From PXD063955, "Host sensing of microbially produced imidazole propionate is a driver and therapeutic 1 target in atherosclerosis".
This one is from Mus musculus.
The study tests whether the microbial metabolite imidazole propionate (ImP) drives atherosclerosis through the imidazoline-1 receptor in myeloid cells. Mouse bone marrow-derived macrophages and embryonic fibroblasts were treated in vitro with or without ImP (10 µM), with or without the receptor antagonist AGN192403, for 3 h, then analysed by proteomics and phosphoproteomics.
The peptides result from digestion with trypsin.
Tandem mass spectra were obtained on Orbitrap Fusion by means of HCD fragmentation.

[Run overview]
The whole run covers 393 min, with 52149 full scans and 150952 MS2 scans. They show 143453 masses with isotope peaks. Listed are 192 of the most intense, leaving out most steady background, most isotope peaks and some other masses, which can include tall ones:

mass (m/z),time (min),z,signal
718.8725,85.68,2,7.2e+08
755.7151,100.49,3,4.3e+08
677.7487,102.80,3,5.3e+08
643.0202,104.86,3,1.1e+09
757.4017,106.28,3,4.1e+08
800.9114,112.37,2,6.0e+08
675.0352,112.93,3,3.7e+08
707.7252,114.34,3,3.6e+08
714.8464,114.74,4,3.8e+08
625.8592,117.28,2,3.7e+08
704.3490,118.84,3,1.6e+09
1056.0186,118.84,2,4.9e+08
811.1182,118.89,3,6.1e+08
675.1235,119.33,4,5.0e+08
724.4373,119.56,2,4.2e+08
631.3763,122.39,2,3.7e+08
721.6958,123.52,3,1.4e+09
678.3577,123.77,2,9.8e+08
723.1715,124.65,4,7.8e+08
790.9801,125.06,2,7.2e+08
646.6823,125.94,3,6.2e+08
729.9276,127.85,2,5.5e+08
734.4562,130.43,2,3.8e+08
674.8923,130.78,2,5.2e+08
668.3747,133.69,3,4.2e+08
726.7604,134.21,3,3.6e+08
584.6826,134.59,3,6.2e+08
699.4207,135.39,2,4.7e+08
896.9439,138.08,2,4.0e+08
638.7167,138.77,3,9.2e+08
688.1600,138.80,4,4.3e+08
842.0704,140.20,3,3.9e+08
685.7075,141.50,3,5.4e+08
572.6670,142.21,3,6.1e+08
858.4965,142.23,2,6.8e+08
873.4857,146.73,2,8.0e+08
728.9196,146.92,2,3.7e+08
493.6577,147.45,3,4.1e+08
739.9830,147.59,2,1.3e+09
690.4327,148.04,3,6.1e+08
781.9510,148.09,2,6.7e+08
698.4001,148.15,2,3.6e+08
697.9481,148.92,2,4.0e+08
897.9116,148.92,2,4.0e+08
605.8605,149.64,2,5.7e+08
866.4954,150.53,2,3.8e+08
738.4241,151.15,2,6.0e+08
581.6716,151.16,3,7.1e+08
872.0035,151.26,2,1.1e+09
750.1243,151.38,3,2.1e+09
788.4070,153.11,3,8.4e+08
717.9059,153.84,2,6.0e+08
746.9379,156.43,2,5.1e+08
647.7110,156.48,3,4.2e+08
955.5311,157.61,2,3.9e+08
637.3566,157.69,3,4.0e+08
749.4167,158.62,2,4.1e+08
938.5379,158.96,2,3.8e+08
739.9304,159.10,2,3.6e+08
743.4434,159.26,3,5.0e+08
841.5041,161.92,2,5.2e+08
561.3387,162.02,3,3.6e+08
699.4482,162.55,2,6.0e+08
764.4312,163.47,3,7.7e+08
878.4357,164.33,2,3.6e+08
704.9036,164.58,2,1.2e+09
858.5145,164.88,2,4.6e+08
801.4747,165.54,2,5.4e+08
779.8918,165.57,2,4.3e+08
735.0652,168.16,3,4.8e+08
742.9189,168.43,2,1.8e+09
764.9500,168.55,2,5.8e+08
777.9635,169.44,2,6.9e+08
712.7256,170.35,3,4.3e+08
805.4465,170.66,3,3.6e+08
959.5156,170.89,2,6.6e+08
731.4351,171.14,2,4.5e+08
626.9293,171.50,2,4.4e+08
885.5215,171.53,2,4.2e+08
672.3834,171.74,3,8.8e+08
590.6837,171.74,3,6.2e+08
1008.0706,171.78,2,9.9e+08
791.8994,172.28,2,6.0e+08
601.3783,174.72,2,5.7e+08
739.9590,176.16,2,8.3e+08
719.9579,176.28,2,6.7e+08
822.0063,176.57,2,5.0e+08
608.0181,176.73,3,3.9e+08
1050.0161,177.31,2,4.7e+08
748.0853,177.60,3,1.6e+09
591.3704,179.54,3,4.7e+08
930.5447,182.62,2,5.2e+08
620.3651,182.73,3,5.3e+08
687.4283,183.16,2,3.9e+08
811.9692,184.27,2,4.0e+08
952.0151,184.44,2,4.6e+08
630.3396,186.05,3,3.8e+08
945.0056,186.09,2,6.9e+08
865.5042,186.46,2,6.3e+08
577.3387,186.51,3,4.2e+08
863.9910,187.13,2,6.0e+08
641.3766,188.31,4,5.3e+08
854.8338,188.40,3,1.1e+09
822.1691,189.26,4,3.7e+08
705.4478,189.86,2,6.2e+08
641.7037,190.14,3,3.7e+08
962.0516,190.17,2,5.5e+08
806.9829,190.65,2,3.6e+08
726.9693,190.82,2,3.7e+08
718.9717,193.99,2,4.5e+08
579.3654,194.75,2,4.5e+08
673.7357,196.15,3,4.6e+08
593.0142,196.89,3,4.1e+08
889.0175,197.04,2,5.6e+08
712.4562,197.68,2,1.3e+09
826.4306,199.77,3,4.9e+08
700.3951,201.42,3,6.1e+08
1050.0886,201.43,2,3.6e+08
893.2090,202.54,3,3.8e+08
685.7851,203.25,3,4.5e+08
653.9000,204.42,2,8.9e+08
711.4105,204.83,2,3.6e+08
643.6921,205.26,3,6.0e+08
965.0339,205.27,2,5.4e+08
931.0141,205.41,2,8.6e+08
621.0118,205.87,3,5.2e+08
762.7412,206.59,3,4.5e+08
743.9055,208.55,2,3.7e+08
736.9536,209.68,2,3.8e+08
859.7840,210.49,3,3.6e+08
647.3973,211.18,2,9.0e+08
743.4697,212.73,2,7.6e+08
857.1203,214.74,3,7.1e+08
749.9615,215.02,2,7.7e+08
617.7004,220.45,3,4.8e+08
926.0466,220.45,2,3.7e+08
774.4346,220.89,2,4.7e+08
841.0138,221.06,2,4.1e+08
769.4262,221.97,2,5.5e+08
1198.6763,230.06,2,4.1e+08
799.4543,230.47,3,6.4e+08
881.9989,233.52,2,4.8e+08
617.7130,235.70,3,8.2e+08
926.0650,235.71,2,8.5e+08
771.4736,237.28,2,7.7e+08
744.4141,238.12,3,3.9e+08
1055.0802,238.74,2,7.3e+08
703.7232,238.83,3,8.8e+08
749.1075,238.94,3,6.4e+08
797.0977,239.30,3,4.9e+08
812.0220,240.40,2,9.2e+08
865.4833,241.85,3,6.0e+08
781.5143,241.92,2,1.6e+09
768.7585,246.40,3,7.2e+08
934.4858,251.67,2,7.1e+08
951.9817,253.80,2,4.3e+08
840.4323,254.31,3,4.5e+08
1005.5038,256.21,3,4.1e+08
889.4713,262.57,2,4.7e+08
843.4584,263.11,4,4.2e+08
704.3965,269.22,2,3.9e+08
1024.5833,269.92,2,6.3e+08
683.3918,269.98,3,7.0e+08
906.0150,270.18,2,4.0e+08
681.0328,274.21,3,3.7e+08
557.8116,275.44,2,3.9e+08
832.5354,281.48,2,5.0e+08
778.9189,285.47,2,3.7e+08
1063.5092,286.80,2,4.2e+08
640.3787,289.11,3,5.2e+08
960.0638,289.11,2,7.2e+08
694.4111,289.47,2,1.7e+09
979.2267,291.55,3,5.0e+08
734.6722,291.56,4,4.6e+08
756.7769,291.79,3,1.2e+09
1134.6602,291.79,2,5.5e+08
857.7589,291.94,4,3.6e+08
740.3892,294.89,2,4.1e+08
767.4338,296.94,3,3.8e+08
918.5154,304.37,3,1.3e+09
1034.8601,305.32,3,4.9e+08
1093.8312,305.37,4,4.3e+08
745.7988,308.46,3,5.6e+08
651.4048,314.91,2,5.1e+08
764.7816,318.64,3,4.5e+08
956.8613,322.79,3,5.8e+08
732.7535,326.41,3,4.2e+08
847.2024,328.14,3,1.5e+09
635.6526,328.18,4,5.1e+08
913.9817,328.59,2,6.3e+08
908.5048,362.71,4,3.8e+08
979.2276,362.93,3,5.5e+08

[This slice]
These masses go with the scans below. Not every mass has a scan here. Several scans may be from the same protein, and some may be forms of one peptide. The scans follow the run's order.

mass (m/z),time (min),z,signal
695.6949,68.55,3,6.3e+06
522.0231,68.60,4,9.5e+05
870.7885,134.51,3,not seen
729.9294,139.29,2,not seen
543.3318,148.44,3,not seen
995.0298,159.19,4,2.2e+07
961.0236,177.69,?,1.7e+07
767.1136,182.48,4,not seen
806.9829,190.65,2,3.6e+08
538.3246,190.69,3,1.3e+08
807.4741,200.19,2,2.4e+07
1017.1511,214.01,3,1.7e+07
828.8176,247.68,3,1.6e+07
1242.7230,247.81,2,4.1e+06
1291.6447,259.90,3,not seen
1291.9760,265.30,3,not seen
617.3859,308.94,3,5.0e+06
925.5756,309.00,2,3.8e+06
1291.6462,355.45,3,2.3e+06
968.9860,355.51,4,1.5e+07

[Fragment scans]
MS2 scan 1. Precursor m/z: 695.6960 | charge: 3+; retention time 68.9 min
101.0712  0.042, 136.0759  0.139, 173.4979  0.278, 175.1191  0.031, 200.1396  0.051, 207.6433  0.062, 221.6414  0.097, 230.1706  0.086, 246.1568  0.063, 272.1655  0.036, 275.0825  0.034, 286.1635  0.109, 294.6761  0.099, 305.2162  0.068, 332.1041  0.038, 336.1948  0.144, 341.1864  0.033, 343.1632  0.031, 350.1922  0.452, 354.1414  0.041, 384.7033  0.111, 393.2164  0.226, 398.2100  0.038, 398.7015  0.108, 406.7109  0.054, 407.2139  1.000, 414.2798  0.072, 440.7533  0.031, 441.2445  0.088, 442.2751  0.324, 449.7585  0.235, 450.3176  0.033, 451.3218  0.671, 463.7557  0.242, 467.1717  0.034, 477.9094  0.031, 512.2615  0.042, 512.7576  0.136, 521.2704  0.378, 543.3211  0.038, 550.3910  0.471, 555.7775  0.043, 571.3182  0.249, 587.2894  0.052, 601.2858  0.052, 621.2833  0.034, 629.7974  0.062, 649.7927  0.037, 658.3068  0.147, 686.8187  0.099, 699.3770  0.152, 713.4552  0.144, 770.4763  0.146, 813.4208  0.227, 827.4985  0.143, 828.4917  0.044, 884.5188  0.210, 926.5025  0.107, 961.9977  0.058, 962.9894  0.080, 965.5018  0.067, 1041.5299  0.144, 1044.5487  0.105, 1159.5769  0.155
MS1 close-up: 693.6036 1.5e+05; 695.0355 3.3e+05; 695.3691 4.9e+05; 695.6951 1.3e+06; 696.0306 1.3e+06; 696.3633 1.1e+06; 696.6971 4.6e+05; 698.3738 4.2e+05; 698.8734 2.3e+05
Possible peptides:
1. (+304.21)-HEQNIDC(+57.02)GGGYVK(+304.21) (secure)
Peak assignments:
- b4(2+), 407.2139
- y1, 451.3218
- y2, 550.3910
- b3(2+), 350.1922
- b6(2+), 521.2704
- b1, 442.2751
- b2, 571.3182
- b5(2+), 463.7557
- b4, 813.4208
- y6, 884.5188
- y8, 1159.5769
- b3, 699.3770
- b9(2+), 658.3068
- y4, 770.4763
- y3, 713.4552
- b6, 1041.5299
- y5, 827.4985
- immonium Y, 136.0759
- b6-NH3(2+), 512.7576
- b2(2+), 286.1635
- b4-NH3(2+), 398.7015
- b5, 926.5025
- y7, 1044.5487
- b10(2+), 686.8187
- b1(2+), 221.6414
- a1, 414.2798
- intact tag, 305.2162
- b8(2+), 629.7974
- b7(2+), 601.2858
- b6-H2O(2+), 512.2615
- immonium Q, 101.0712
- b4-H2O(2+), 398.2100
- a2, 543.3211
- internal-C(+57.02)GGG, 332.1041
- b9-NH3(2+), 649.7927
- b8-NH3(2+), 621.2833
- internal-C(+57.02)GG, 275.0825
- b3-H2O(2+), 341.1864
- internal-NID, 343.1632

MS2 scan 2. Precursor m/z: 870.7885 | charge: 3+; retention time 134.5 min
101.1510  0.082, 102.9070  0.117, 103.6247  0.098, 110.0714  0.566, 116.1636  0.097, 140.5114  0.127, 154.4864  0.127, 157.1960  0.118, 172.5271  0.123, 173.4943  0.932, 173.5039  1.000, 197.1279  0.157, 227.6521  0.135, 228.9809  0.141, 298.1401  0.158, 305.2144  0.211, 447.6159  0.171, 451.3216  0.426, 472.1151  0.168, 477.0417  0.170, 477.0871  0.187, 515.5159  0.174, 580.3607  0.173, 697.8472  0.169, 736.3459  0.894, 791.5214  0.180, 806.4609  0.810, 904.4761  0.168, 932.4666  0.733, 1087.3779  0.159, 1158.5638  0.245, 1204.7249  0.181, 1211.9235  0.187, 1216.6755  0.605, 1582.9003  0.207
Possible peptides:
1. (+304.21)-NDSDPVPEHVPAELPEEK(+304.21) (probable)
Peak assignments:
- b4, 736.3459
- y4, 806.4609
- b6, 932.4666
- y8, 1216.6755
- immonium H, 110.0714
- y1, 451.3216
- b8, 1158.5638
- intact tag, 305.2144
- y2, 580.3607
- b10(2+), 697.8472
- a6, 904.4761
- internal-PAE, 298.1401
- internal-PV, 197.1279

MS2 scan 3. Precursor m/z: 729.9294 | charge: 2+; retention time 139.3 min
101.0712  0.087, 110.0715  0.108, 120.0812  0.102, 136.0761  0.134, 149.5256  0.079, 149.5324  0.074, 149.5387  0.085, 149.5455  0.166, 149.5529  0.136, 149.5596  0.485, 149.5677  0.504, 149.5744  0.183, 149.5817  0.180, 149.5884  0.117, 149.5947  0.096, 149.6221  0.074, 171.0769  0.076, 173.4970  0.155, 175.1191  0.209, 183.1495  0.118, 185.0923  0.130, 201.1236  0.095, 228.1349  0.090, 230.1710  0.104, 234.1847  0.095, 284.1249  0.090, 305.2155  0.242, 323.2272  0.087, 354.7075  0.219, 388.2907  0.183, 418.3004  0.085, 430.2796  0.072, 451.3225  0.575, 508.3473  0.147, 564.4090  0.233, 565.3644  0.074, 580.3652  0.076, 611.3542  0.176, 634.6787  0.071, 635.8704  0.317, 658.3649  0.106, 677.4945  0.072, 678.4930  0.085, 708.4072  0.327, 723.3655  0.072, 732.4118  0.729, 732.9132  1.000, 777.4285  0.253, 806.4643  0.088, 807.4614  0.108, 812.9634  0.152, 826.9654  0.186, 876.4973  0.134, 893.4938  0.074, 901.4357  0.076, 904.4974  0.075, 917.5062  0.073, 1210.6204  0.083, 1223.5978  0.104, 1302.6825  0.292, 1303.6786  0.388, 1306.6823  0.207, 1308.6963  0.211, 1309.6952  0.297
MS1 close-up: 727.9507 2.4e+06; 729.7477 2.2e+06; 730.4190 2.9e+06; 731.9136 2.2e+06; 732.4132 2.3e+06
Possible peptides: none found

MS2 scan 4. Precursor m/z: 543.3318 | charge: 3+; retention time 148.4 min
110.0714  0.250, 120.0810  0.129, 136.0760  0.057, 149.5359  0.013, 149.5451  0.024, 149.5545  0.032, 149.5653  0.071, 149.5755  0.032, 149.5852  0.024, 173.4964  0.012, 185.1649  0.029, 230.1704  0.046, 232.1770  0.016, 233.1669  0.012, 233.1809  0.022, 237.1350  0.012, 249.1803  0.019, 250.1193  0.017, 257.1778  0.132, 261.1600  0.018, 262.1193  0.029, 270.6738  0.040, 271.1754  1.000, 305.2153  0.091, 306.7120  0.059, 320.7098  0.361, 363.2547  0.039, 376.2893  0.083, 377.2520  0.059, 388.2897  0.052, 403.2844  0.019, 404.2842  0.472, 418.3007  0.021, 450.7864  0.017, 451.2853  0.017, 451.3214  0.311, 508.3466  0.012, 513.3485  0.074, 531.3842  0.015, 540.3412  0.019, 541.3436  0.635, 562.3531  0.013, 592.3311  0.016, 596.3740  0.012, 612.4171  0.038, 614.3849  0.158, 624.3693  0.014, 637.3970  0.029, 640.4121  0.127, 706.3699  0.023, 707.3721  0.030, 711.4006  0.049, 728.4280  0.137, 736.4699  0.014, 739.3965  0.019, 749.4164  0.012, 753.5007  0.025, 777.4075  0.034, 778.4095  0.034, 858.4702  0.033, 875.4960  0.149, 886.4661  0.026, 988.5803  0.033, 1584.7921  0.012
Possible peptides:
1. (+304.21)-VHVIFNYK(+304.21) (secure)
Peak assignments:
- b2(2+), 271.1754
- b2, 541.3436
- b1, 404.2842
- b3(2+), 320.7098
- y1, 451.3214
- immonium H, 110.0714
- y2, 614.3849
- y4, 875.4960
- y3, 728.4280
- immonium F, 120.0810
- b3, 640.4121
- intact tag, 305.2153
- a1, 376.2893
- a2, 513.3485
- b4(2+), 377.2520
- immonium Y, 136.0760
- y3-NH3, 711.4006
- a3, 612.4171
- y4-NH3, 858.4702
- y5, 988.5803
- internal-FN, 262.1193
- b4, 753.5007
- internal-IF, 261.1600
- b5(2+) isotope, 451.2853
- b5(2+), 450.7864
- internal-IF-CO, 233.1669
- internal-HV, 237.1350
- y2-H2O, 596.3740

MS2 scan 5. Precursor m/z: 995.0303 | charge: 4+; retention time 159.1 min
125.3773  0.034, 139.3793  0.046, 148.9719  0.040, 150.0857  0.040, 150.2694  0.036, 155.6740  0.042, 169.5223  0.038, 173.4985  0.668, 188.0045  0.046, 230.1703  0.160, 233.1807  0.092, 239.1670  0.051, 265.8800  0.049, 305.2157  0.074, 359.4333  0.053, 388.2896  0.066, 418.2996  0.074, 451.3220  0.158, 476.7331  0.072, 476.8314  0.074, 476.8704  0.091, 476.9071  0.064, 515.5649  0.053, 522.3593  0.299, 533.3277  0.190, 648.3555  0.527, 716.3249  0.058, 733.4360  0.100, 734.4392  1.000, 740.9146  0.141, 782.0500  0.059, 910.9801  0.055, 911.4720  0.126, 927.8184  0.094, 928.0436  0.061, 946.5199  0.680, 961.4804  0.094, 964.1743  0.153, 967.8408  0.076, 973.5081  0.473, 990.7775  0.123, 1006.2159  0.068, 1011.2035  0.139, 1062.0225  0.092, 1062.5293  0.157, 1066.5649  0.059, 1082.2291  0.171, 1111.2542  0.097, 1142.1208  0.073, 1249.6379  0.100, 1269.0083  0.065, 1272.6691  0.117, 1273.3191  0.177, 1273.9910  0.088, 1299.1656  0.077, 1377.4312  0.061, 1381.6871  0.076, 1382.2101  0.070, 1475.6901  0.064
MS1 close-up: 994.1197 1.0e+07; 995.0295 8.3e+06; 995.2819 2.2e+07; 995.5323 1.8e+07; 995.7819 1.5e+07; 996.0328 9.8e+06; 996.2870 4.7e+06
Possible peptides:
1. (+304.21)-IDDPTDSK(+304.21)PEDWDK(+304.21)PEHIPDPDAK(+304.21) (secure)
Peak assignments:
- y4, 734.4392
- y6, 946.5199
- b3, 648.3555
- b17(3+), 973.5081
- y2, 522.3593
- b2, 533.3277
- y1, 451.3220
- b13(2+) isotope, 1062.5293
- b8(2+), 740.9146
- b18(3+), 1011.2035
- b11(2+), 911.4720
- precursor-NH3(4+), 990.7775
- b16(3+), 927.8184
- b6, 961.4804
- b13(2+), 1062.0225
- b1, 418.2996
- intact tag, 305.2157
- y18(3+), 1006.2159
- y11(2+), 928.0436

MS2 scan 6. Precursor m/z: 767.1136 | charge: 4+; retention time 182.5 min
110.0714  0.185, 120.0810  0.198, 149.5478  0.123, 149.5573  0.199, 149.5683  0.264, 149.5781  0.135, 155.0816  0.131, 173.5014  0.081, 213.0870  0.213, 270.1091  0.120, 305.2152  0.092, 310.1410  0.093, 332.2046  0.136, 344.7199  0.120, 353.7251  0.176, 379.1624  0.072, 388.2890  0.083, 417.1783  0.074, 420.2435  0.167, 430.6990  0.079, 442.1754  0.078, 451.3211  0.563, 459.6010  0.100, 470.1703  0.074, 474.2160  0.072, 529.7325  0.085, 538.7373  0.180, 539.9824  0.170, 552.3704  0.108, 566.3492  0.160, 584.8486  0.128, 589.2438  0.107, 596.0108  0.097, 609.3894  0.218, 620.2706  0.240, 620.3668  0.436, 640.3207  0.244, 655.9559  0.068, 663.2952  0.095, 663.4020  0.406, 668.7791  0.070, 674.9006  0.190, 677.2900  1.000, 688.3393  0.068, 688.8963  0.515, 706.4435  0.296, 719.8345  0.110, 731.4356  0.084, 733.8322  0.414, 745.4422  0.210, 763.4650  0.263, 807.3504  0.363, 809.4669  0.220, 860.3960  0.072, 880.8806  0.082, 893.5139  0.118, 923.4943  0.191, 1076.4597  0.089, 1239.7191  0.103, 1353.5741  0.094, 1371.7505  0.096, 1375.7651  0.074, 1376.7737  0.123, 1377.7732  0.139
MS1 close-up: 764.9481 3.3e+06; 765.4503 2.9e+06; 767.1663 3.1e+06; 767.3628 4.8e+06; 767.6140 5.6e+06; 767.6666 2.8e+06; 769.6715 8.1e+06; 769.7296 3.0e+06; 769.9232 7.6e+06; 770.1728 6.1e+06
Possible peptides:
1. (+304.21)-DMHGDSEYNIM(+15.99)FGPDIC(+57.02)GPGTK(+304.21) (secure)
Peak assignments:
- b9(2+), 677.2900
- y1, 451.3211
- b10(2+), 733.8322
- b11(2+), 807.3504
- y4, 706.4435
- y5, 763.4650
- b8(2+), 620.2706
- y3, 609.3894
- internal-PD, 213.0870
- immonium F, 120.0810
- y6, 923.4943
- immonium H, 110.0714
- b7(2+), 538.7373
- y4(2+), 353.7251
- b1, 420.2435
- internal-GP, 155.0816
- y4-H2O(2+), 344.7199
- internal-GPD, 270.1091
- y2, 552.3704
- b9, 1353.5741
- intact tag, 305.2152
- b7, 1076.4597
- b7-H2O(2+), 529.7325
- b12(2+), 880.8806
- b5(2+), 430.6990
- internal-FGPD, 417.1783
- b6(2+), 474.2160
- b5, 860.3960
- b9-NH3(2+), 668.7791
- b3, 688.3393

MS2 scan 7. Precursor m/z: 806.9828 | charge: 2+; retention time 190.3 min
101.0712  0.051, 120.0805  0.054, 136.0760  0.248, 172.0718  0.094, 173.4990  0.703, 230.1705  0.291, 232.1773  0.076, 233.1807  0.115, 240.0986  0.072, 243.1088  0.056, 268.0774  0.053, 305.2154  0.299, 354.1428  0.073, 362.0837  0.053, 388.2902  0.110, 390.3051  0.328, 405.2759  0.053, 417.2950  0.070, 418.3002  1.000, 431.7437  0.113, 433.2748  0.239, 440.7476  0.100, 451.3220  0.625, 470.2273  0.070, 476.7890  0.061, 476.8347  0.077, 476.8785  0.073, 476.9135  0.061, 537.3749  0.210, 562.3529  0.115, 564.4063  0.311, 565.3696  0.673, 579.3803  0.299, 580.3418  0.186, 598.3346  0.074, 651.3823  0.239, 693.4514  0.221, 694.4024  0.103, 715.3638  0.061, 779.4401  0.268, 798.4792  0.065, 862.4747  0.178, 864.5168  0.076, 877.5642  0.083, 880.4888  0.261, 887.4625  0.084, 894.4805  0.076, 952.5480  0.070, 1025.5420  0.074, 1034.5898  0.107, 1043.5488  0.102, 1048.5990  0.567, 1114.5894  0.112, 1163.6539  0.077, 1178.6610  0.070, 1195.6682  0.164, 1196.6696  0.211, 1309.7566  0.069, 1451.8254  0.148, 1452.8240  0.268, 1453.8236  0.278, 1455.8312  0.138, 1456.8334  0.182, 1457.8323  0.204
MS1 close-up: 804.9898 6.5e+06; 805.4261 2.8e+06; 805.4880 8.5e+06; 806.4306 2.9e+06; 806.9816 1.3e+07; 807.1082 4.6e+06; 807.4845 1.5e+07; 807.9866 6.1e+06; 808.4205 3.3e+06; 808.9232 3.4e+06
Possible peptides:
1. (+304.21)-LFPSGLDQK(+304.21) (secure)
Peak assignments:
- b1, 418.3002
- b2, 565.3696
- y1, 451.3220
- y7, 1048.5990
- a1, 390.3051
- y2, 579.3803
- intact tag, 305.2154
- y8 isotope, 1196.6696
- a2, 537.3749
- y8, 1195.6682
- y2-NH3, 562.3529
- b7, 1034.5898
- y3, 694.4024
- y5, 864.5168
- y8(2+), 598.3346
- internal-PSGLD, 470.2273
- immonium F, 120.0805
- immonium Q, 101.0712

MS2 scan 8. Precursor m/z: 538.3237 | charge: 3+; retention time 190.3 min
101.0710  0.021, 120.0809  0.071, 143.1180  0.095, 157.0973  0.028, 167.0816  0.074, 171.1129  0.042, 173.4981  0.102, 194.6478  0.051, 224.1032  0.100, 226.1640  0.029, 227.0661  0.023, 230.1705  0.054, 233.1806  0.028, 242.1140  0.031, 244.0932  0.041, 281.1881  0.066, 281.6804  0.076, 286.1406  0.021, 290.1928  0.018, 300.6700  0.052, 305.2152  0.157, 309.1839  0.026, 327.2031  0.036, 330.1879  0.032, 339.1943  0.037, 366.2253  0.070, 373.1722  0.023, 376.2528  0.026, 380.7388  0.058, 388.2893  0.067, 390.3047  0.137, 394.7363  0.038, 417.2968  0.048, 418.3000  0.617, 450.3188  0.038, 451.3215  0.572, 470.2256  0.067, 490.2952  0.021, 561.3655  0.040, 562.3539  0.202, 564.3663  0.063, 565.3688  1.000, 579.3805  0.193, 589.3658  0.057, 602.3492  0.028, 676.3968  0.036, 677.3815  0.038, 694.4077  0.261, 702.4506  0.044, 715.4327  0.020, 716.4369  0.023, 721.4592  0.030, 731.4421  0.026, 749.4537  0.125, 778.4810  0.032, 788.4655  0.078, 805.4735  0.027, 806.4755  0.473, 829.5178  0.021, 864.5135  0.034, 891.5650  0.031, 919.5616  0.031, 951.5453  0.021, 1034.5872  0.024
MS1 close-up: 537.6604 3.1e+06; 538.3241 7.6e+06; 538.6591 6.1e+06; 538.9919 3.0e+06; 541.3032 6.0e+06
The same neutral mass as scan 7, in a different charge state and at about the same time. Recurring here: that scan's b1, b2, b7, y1, y2, y3 and y5.
Possible peptides:
1. (+304.21)-LFPSGLDQK(+304.21) (secure)
Peak assignments:
- b2, 565.3688
- b1, 418.3000
- y1, 451.3215
- b5, 806.4755
- y3, 694.4077
- y2-NH3, 562.3539
- y2, 579.3805
- intact tag, 305.2152
- a1, 390.3047
- b4, 749.4537
- internal-PSG-H2O, 224.1032
- internal-GL-CO, 143.1180
- b5-H2O, 788.4655
- y2-NH3(2+), 281.6804
- immonium F, 120.0809
- internal-PSGLD, 470.2256
- internal-GL, 171.1129
- internal-DQ, 244.0932
- y2-H2O, 561.3655
- y3-NH3, 677.3815
- y3-NH3(2+), 339.1943
- y3-H2O, 676.3968
- y5, 864.5135
- a5, 778.4810
- a6, 891.5650
- internal-PSG, 242.1140
- b6, 919.5616
- a4, 721.4592
- y1(2+), 226.1640
- b4-H2O, 731.4421
- b7, 1034.5872
- internal-SGLD, 373.1722
- internal-GLD, 286.1406
- y6, 951.5453
- immonium Q, 101.0710
- y2(2+), 290.1928

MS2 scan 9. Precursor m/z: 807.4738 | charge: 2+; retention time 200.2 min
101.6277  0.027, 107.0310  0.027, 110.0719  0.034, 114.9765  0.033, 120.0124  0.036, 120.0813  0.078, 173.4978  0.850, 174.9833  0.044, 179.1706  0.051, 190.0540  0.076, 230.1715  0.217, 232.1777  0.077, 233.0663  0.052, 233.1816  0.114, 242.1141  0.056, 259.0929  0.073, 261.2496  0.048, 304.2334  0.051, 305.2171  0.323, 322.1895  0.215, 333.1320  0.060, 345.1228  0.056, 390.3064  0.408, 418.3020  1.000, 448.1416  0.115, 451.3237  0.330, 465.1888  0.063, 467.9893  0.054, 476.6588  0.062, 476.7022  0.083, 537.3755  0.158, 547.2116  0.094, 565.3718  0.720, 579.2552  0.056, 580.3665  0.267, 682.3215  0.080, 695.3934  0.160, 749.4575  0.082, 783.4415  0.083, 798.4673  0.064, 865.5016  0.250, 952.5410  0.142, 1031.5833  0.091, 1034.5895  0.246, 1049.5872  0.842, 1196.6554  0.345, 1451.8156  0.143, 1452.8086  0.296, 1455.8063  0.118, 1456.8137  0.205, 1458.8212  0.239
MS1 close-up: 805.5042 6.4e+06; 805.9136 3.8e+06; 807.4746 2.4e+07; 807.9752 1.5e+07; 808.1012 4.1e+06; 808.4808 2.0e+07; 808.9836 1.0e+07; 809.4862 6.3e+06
Compared with scan 7, the neutral mass is about 0.98 Da heavier. Shared peaks include scan 7's b1, b2, b7 and y1. Moved by the same mass: scan 7's y2 to 580.3665, y3 to 695.3934, y5 to 865.5016, y7 to 1049.5872, y8 to 1196.6554.
Possible peptides:
1. (+304.21)-LFPSGLDQ(+0.98)K(+304.21) (secure)
Peak assignments:
- b1, 418.3020
- y7, 1049.5872
- b2, 565.3718
- a1, 390.3064
- y8, 1196.6554
- y1, 451.3237
- intact tag, 305.2171
- y2, 580.3665
- y5, 865.5016
- b7, 1034.5895
- y3, 695.3934
- a2, 537.3755
- y6, 952.5410
- y7-H2O, 1031.5833
- b4, 749.4575
- immonium F, 120.0813
- precursor-H2O(2+), 798.4673
- internal-PSG, 242.1141

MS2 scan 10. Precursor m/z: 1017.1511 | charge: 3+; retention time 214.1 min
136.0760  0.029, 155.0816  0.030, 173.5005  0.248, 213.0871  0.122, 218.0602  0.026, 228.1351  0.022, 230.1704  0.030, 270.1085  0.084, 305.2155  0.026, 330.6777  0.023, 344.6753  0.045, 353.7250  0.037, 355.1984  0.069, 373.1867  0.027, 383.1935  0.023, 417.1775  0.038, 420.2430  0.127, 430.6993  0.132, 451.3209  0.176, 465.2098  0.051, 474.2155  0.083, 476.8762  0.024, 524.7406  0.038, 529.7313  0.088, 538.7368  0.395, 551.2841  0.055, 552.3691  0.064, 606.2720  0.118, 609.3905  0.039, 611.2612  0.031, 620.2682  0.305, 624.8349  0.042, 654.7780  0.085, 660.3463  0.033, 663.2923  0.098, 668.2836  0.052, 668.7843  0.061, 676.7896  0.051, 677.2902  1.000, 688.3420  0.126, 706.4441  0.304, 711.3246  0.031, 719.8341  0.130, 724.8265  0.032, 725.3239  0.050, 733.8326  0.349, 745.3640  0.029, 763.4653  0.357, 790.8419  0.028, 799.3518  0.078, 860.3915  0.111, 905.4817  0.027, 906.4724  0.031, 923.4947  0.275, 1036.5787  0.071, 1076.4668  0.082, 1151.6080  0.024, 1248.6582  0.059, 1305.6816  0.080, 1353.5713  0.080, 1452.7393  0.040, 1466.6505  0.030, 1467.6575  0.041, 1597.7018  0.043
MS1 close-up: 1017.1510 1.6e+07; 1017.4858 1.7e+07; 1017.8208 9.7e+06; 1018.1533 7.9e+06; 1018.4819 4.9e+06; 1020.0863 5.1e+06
Relative to scan 6, the neutral mass is about 15.99 Da lighter. Recurring here: scan 6's b10(2+), y1, y2, y3, y4, y4(2+), y5 and y6. Moved by the same mass, divided by the ion's charge: that scan's b11(2+) to 799.3518.
Possible peptides:
1. (+304.21)-DMHGDSEYNIMFGPDIC(+57.02)GPGTK(+304.21) (secure)
Peak assignments:
- b9(2+), 677.2902
- b7(2+), 538.7368
- y5, 763.4653
- b10(2+), 733.8326
- b8(2+), 620.2682
- y4, 706.4441
- y6, 923.4947
- y1, 451.3209
- b5(2+), 430.6993
- b1, 420.2430
- b3, 688.3420
- internal-PD, 213.0871
- b5, 860.3915
- b7-H2O(2+), 529.7313
- internal-GPD, 270.1085
- b6(2+), 474.2155
- b7, 1076.4668
- y10, 1305.6816
- b9, 1353.5713
- b11(2+), 799.3518
- y7, 1036.5787
- y2, 552.3691
- b9-H2O(2+) isotope, 668.7843
- y9, 1248.6582
- b2, 551.2841
- b9-H2O(2+), 668.2836
- b6-H2O(2+), 465.2098
- b10-NH3(2+), 725.3239
- b3(2+), 344.6753
- b11, 1597.7018
- y9(2+), 624.8349
- b10 isotope, 1467.6575
- y11, 1452.7393
- y3, 609.3905
- internal-FGPD, 417.1775
- y4(2+), 353.7250
- a3, 660.3463
- b10-H2O(2+), 724.8265
- y6-NH3, 906.4724
- b8-H2O(2+), 611.2612
- internal-GP, 155.0816
- b10, 1466.6505
- immonium Y, 136.0760
- b4, 745.3640
- b11-NH3(2+), 790.8419
- b4(2+), 373.1867
- y6-H2O, 905.4817
- internal-C(+57.02)G, 218.0602
- intact tag, 305.2155
- y8, 1151.6080
- internal-GPDI, 383.1935
- internal-NI, 228.1351

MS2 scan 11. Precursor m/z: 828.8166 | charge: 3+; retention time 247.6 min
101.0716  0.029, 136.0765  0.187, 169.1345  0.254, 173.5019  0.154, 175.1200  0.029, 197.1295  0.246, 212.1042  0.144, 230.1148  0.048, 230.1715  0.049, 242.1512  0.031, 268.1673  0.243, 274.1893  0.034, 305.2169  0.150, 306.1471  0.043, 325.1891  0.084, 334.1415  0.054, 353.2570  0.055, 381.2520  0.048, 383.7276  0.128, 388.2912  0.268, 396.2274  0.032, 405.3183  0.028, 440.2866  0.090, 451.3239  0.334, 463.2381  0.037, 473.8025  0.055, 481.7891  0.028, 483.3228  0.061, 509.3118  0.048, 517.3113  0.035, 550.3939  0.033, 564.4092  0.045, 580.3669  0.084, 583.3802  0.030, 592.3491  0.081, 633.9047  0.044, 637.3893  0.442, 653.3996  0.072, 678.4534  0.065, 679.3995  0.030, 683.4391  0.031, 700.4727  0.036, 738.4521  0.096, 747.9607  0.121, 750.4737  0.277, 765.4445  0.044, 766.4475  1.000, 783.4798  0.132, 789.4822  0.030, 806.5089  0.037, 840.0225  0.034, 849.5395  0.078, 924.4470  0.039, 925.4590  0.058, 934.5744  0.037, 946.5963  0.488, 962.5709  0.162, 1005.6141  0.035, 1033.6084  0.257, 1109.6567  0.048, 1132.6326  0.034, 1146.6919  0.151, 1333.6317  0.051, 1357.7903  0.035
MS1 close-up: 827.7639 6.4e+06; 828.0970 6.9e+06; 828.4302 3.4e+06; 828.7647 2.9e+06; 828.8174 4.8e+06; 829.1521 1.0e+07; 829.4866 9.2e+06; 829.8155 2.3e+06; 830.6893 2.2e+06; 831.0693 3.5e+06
Possible peptides:
1. (+42.01)-AGYK(+304.21)PVAIQTYPVLGEK(+304.21) (secure)
Peak assignments:
- b4, 766.4475
- y6, 946.5963
- y3, 637.3893
- y1, 451.3239
- y4, 750.4737
- b7, 1033.6084
- internal-PV-CO, 169.1345
- internal-PV, 197.1295
- internal-PVA, 268.1673
- immonium Y, 136.0765
- b6, 962.5709
- b8, 1146.6919
- intact tag, 305.2169
- internal-QT-H2O, 212.1042
- b4(2+), 383.7276
- a4, 738.4521
- y2, 580.3669
- y5, 849.5395
- internal-GYK(+304.21), 653.3996
- y6(2+), 473.8025
- b3, 334.1415
- internal-PVAIQ, 509.3118
- y7, 1109.6567
- internal-PVAI, 381.2520
- internal-QT, 230.1148
- a3, 306.1471
- a6, 934.5744
- internal-K(+304.21)PVA, 700.4727
- b7(2+), 517.3113
- a7, 1005.6141
- b10-H2O, 1357.7903
- internal-IQ, 242.1512
- b10-H2O(2+), 679.3995
- immonium Q, 101.0716
- b6(2+), 481.7891

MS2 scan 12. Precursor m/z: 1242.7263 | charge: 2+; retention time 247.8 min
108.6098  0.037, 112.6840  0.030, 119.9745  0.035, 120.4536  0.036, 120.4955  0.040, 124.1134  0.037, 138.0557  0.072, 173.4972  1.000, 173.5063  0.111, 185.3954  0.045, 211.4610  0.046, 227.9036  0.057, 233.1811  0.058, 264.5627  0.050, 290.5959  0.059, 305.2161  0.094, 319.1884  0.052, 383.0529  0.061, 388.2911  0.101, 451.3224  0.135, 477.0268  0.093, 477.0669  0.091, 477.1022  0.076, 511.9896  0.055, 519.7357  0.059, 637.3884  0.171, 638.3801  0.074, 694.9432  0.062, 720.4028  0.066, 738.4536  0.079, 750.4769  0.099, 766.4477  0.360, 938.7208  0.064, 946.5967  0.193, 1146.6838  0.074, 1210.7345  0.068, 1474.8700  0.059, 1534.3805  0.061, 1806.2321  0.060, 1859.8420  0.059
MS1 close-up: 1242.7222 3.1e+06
Same neutral mass as scan 11, at another charge and at about the same time. Shared peaks include that scan's b4, b8, y1, y3, y4 and y6.
Possible peptides:
1. (+42.01)-AGYK(+304.21)PVAIQTYPVLGEK(+304.21) (probable)
Peak assignments:
- b4, 766.4477
- y6, 946.5967
- y3, 637.3884
- y1, 451.3224
- y4, 750.4769
- intact tag, 305.2161
- a4, 738.4536
- b8, 1146.6838

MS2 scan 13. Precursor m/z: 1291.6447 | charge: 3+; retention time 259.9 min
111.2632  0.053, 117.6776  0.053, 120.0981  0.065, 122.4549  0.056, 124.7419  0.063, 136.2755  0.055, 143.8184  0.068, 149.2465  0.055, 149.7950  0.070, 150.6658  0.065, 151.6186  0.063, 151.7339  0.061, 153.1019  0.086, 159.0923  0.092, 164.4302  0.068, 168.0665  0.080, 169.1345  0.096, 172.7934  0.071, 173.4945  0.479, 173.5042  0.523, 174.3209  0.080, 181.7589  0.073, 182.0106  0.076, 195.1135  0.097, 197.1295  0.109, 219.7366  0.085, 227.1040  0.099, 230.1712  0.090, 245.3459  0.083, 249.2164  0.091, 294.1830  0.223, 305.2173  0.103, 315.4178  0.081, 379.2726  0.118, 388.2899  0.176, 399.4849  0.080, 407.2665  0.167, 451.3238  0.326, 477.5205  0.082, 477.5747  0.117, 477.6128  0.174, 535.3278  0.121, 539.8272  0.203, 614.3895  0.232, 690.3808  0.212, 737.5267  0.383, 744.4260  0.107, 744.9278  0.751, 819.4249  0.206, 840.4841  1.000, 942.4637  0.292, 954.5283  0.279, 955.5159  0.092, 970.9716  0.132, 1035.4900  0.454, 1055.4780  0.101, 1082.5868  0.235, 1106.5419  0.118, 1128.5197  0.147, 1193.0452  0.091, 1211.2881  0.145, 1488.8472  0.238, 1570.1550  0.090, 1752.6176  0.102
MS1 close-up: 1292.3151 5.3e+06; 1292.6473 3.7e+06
Possible peptides:
1. (+304.21)-K(+304.21)PEDWDEEMDGEWEPPVIQNPEYK(+304.21) (secure)
Peak assignments:
- y4, 840.4841
- y10(2+), 744.9278
- b12(2+), 1035.4900
- b1, 737.5267
- y1, 451.3238
- b10(2+), 942.4637
- y5, 954.5283
- y10, 1488.8472
- y6, 1082.5868
- y2, 614.3895
- internal-PPV, 294.1830
- b6(2+), 690.3808
- b8(2+), 819.4249
- b4(2+), 539.8272
- internal-PPVI, 407.2665
- b11(2+), 970.9716
- internal-PPVIQ, 535.3278
- internal-PV, 197.1295
- intact tag, 305.2173
- internal-PE, 227.1040
- internal-PP, 195.1135
- internal-PV-CO, 169.1345
- immonium W, 159.0923
- b14(2+), 1193.0452

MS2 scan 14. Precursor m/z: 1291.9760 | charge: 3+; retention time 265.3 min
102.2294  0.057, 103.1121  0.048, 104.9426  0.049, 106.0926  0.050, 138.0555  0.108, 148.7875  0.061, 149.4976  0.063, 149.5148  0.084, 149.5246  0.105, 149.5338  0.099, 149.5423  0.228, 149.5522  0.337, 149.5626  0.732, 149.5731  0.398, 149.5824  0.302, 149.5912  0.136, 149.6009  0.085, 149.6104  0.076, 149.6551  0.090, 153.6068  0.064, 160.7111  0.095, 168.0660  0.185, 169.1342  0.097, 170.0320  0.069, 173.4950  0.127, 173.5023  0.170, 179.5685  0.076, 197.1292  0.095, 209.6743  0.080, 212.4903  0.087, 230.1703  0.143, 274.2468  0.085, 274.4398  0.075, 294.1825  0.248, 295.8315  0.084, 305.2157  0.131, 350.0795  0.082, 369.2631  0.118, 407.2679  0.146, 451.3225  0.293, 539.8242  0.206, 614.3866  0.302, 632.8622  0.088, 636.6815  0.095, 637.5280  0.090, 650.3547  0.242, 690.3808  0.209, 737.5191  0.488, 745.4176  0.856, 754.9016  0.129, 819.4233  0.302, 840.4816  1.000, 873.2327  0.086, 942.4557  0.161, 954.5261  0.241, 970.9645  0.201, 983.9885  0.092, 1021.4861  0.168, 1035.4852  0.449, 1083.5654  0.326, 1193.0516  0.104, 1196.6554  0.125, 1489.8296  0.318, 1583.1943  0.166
Against scan 13, the neutral mass is about 0.99 Da heavier. Recurring here: that scan's b10(2+), b11(2+), b12(2+), b14(2+), y1, y2, y4 and y5. Moved by the same mass, divided by the ion's charge: scan 13's y6 to 1083.5654, y10 to 1489.8296, y10(2+) to 745.4176.
Possible peptides:
1. (+304.21)-K(+304.21)PEDWDEEMDGEWEPPVIQ(+0.98)NPEYK(+304.21) (probable)
Peak assignments:
- y4, 840.4816
- y10(2+), 745.4176
- b1, 737.5191
- b12(2+), 1035.4852
- y6, 1083.5654
- y10, 1489.8296
- y2, 614.3866
- b8(2+), 819.4233
- y1, 451.3225
- internal-PPV, 294.1825
- internal-PPVIQ(+0.98)N, 650.3547
- y5, 954.5261
- b6(2+), 690.3808
- b4(2+), 539.8242
- b11(2+), 970.9645
- b10(2+), 942.4557
- internal-PPVI, 407.2679
- intact tag, 305.2157
- b7(2+), 754.9016
- y7, 1196.6554
- b1(2+), 369.2631
- b14(2+), 1193.0516
- internal-PV-CO, 169.1342
- internal-PV, 197.1292
- b5(2+), 632.8622

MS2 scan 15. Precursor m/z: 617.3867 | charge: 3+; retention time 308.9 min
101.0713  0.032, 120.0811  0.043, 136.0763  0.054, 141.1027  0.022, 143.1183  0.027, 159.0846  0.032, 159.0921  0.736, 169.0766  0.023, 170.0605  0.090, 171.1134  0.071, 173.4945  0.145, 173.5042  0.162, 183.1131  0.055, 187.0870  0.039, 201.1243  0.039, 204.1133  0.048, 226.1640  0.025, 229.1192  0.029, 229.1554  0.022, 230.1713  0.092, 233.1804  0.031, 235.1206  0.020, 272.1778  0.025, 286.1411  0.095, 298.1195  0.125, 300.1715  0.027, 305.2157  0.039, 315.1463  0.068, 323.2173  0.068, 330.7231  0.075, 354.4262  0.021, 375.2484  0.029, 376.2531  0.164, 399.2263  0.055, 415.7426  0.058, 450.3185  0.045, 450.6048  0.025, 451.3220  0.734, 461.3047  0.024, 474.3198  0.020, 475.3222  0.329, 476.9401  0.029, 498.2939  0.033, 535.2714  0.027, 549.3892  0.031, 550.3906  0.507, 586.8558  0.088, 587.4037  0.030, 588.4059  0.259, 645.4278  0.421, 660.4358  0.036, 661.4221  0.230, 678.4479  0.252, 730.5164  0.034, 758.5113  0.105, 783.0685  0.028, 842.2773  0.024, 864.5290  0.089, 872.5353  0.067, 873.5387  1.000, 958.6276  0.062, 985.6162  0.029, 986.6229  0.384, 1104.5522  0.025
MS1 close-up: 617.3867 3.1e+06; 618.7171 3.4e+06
Possible peptides:
1. (+304.21)-AVLGLDLWQVK(+304.21) (secure)
Peak assignments:
- b6, 873.5387
- immonium W, 159.0921
- y1, 451.3220
- y2, 550.3906
- b4, 645.4278
- b7, 986.6229
- b2, 475.3222
- b3, 588.4059
- y3, 678.4479
- y3-NH3, 661.4221
- b1, 376.2531
- b5, 758.5113
- internal-GLD, 286.1411
- y4, 864.5290
- internal-LG, 171.1134
- internal-WQ, 315.1463
- a7, 958.6276
- internal-LGLD, 399.2263
- intact tag, 305.2157
- internal-LD-CO, 201.1243
- y3-H2O, 660.4358
- a5, 730.5164
- immonium Q, 101.0713
- internal-LD, 229.1192
- internal-LW, 300.1715
- internal-LG-CO, 143.1183
- internal-LW-CO, 272.1778
- y1(2+), 226.1640

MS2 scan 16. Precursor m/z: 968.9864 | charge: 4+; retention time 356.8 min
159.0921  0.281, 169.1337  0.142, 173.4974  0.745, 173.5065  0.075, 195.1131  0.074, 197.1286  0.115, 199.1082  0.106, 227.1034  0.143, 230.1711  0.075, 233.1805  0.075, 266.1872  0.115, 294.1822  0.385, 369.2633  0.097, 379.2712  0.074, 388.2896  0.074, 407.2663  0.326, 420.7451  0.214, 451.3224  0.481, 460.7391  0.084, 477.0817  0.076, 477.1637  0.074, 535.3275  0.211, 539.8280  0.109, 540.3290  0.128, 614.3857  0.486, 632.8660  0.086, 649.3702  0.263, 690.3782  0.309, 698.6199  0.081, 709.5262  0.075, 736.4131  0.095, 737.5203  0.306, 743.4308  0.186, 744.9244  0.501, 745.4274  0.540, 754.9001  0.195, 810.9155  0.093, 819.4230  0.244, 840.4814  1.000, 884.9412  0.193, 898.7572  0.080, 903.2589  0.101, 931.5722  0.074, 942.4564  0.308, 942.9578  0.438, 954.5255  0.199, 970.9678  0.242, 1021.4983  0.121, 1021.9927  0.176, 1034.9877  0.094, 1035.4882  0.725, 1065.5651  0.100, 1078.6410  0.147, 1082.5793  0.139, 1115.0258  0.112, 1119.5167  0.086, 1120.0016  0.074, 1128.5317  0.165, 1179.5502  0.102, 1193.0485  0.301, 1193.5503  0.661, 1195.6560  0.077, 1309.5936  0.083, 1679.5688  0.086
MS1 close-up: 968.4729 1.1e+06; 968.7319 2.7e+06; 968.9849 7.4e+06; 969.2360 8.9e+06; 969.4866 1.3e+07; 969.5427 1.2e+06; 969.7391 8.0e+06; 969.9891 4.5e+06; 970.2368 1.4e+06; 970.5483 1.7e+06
Same neutral mass as scan 13, at another charge, but 97 min later. The peaks in common include scan 13's b12(2+), b14(2+), y1, y2, y4, y5, y6 and y10(2+).
Possible peptides:
1. (+304.21)-K(+304.21)PEDWDEEMDGEWEPPVIQNPEYK(+304.21) (secure)
Peak assignments:
- y4, 840.4814
- b12(2+), 1035.4882
- b14(2+) isotope, 1193.5503
- y10(2+) isotope, 745.4274
- y10(2+), 744.9244
- y2, 614.3857
- y1, 451.3224
- b10(2+) isotope, 942.9578
- internal-PPV, 294.1822
- internal-PPVI, 407.2663
- b6(2+), 690.3782
- b10(2+), 942.4564
- b1, 737.5203
- b14(2+), 1193.0485
- immonium W, 159.0921
- internal-PPVIQN, 649.3702
- b8(2+), 819.4230
- b11(2+), 970.9678
- y4(2+), 420.7451
- internal-PPVIQ, 535.3275
- y5, 954.5255
- b7(2+), 754.9001
- b9(2+), 884.9412
- y3, 743.4308
- b13(2+), 1128.5317
- b4, 1078.6410
- internal-PE, 227.1034
- internal-PV-CO, 169.1337
- y6, 1082.5793
- b4(2+) isotope, 540.3290
- internal-PV, 197.1286
- b4(2+), 539.8280
- internal-PE-CO, 199.1082
- y6-NH3, 1065.5651
- b1(2+), 369.2633
- y10-NH3(2+), 736.4131
- b8-NH3(2+), 810.9155
- b5(2+), 632.8660
- b13-H2O(2+), 1119.5167
- a1, 709.5262
- internal-PP, 195.1131

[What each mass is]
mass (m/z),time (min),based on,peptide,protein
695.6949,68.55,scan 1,(+304.21)-HEQNIDC(+57.02)GGGYVK(+304.21),Calr
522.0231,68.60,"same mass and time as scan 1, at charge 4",(+304.21)-HEQNIDC(+57.02)GGGYVK(+304.21),Calr
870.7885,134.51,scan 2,(+304.21)-NDSDPVPEHVPAELPEEK(+304.21),Utp15
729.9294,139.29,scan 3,unlabelled,-
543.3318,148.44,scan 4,(+304.21)-VHVIFNYK(+304.21),Calr
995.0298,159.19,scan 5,(+304.21)-IDDPTDSK(+304.21)PEDWDK(+304.21)PEHIPDPDAK(+304.21),Calr
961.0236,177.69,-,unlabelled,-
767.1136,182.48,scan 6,(+304.21)-DMHGDSEYNIM(+15.99)FGPDIC(+57.02)GPGTK(+304.21),Calr
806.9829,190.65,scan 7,(+304.21)-LFPSGLDQK(+304.21),Calr
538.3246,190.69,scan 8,(+304.21)-LFPSGLDQK(+304.21),Calr
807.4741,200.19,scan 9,(+304.21)-LFPSGLDQ(+0.98)K(+304.21),Calr
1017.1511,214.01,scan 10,(+304.21)-DMHGDSEYNIMFGPDIC(+57.02)GPGTK(+304.21),Calr
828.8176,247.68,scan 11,(+42.01)-AGYK(+304.21)PVAIQTYPVLGEK(+304.21),Utp15
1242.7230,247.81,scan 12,(+42.01)-AGYK(+304.21)PVAIQTYPVLGEK(+304.21),Utp15
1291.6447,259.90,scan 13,(+304.21)-K(+304.21)PEDWDEEMDGEWEPPVIQNPEYK(+304.21),Calr
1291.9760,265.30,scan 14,(+304.21)-K(+304.21)PEDWDEEMDGEWEPPVIQ(+0.98)NPEYK(+304.21),Calr
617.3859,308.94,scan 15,(+304.21)-AVLGLDLWQVK(+304.21),Calr
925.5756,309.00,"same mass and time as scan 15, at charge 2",(+304.21)-AVLGLDLWQVK(+304.21),Calr
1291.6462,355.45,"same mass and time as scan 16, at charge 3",(+304.21)-K(+304.21)PEDWDEEMDGEWEPPVIQNPEYK(+304.21),Calr
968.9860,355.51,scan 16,(+304.21)-K(+304.21)PEDWDEEMDGEWEPPVIQNPEYK(+304.21),Calr

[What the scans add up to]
- Scans 1, 4, 5, 6, 7, 8, 9, 10, 13, 14, 15 and 16: 7 peptides of Calreticulin (Calr, P14211). These scans cover residues 99-142, 144-151, 225-272 and 312-322 of its 416 residues.
- Scans 2, 11 and 12: 2 peptides of U3 small nucleolar RNA-associated protein 15 homolog (Utp15, Q8C7V3). These scans cover residues 2-18 and 497-514 of its 528 residues.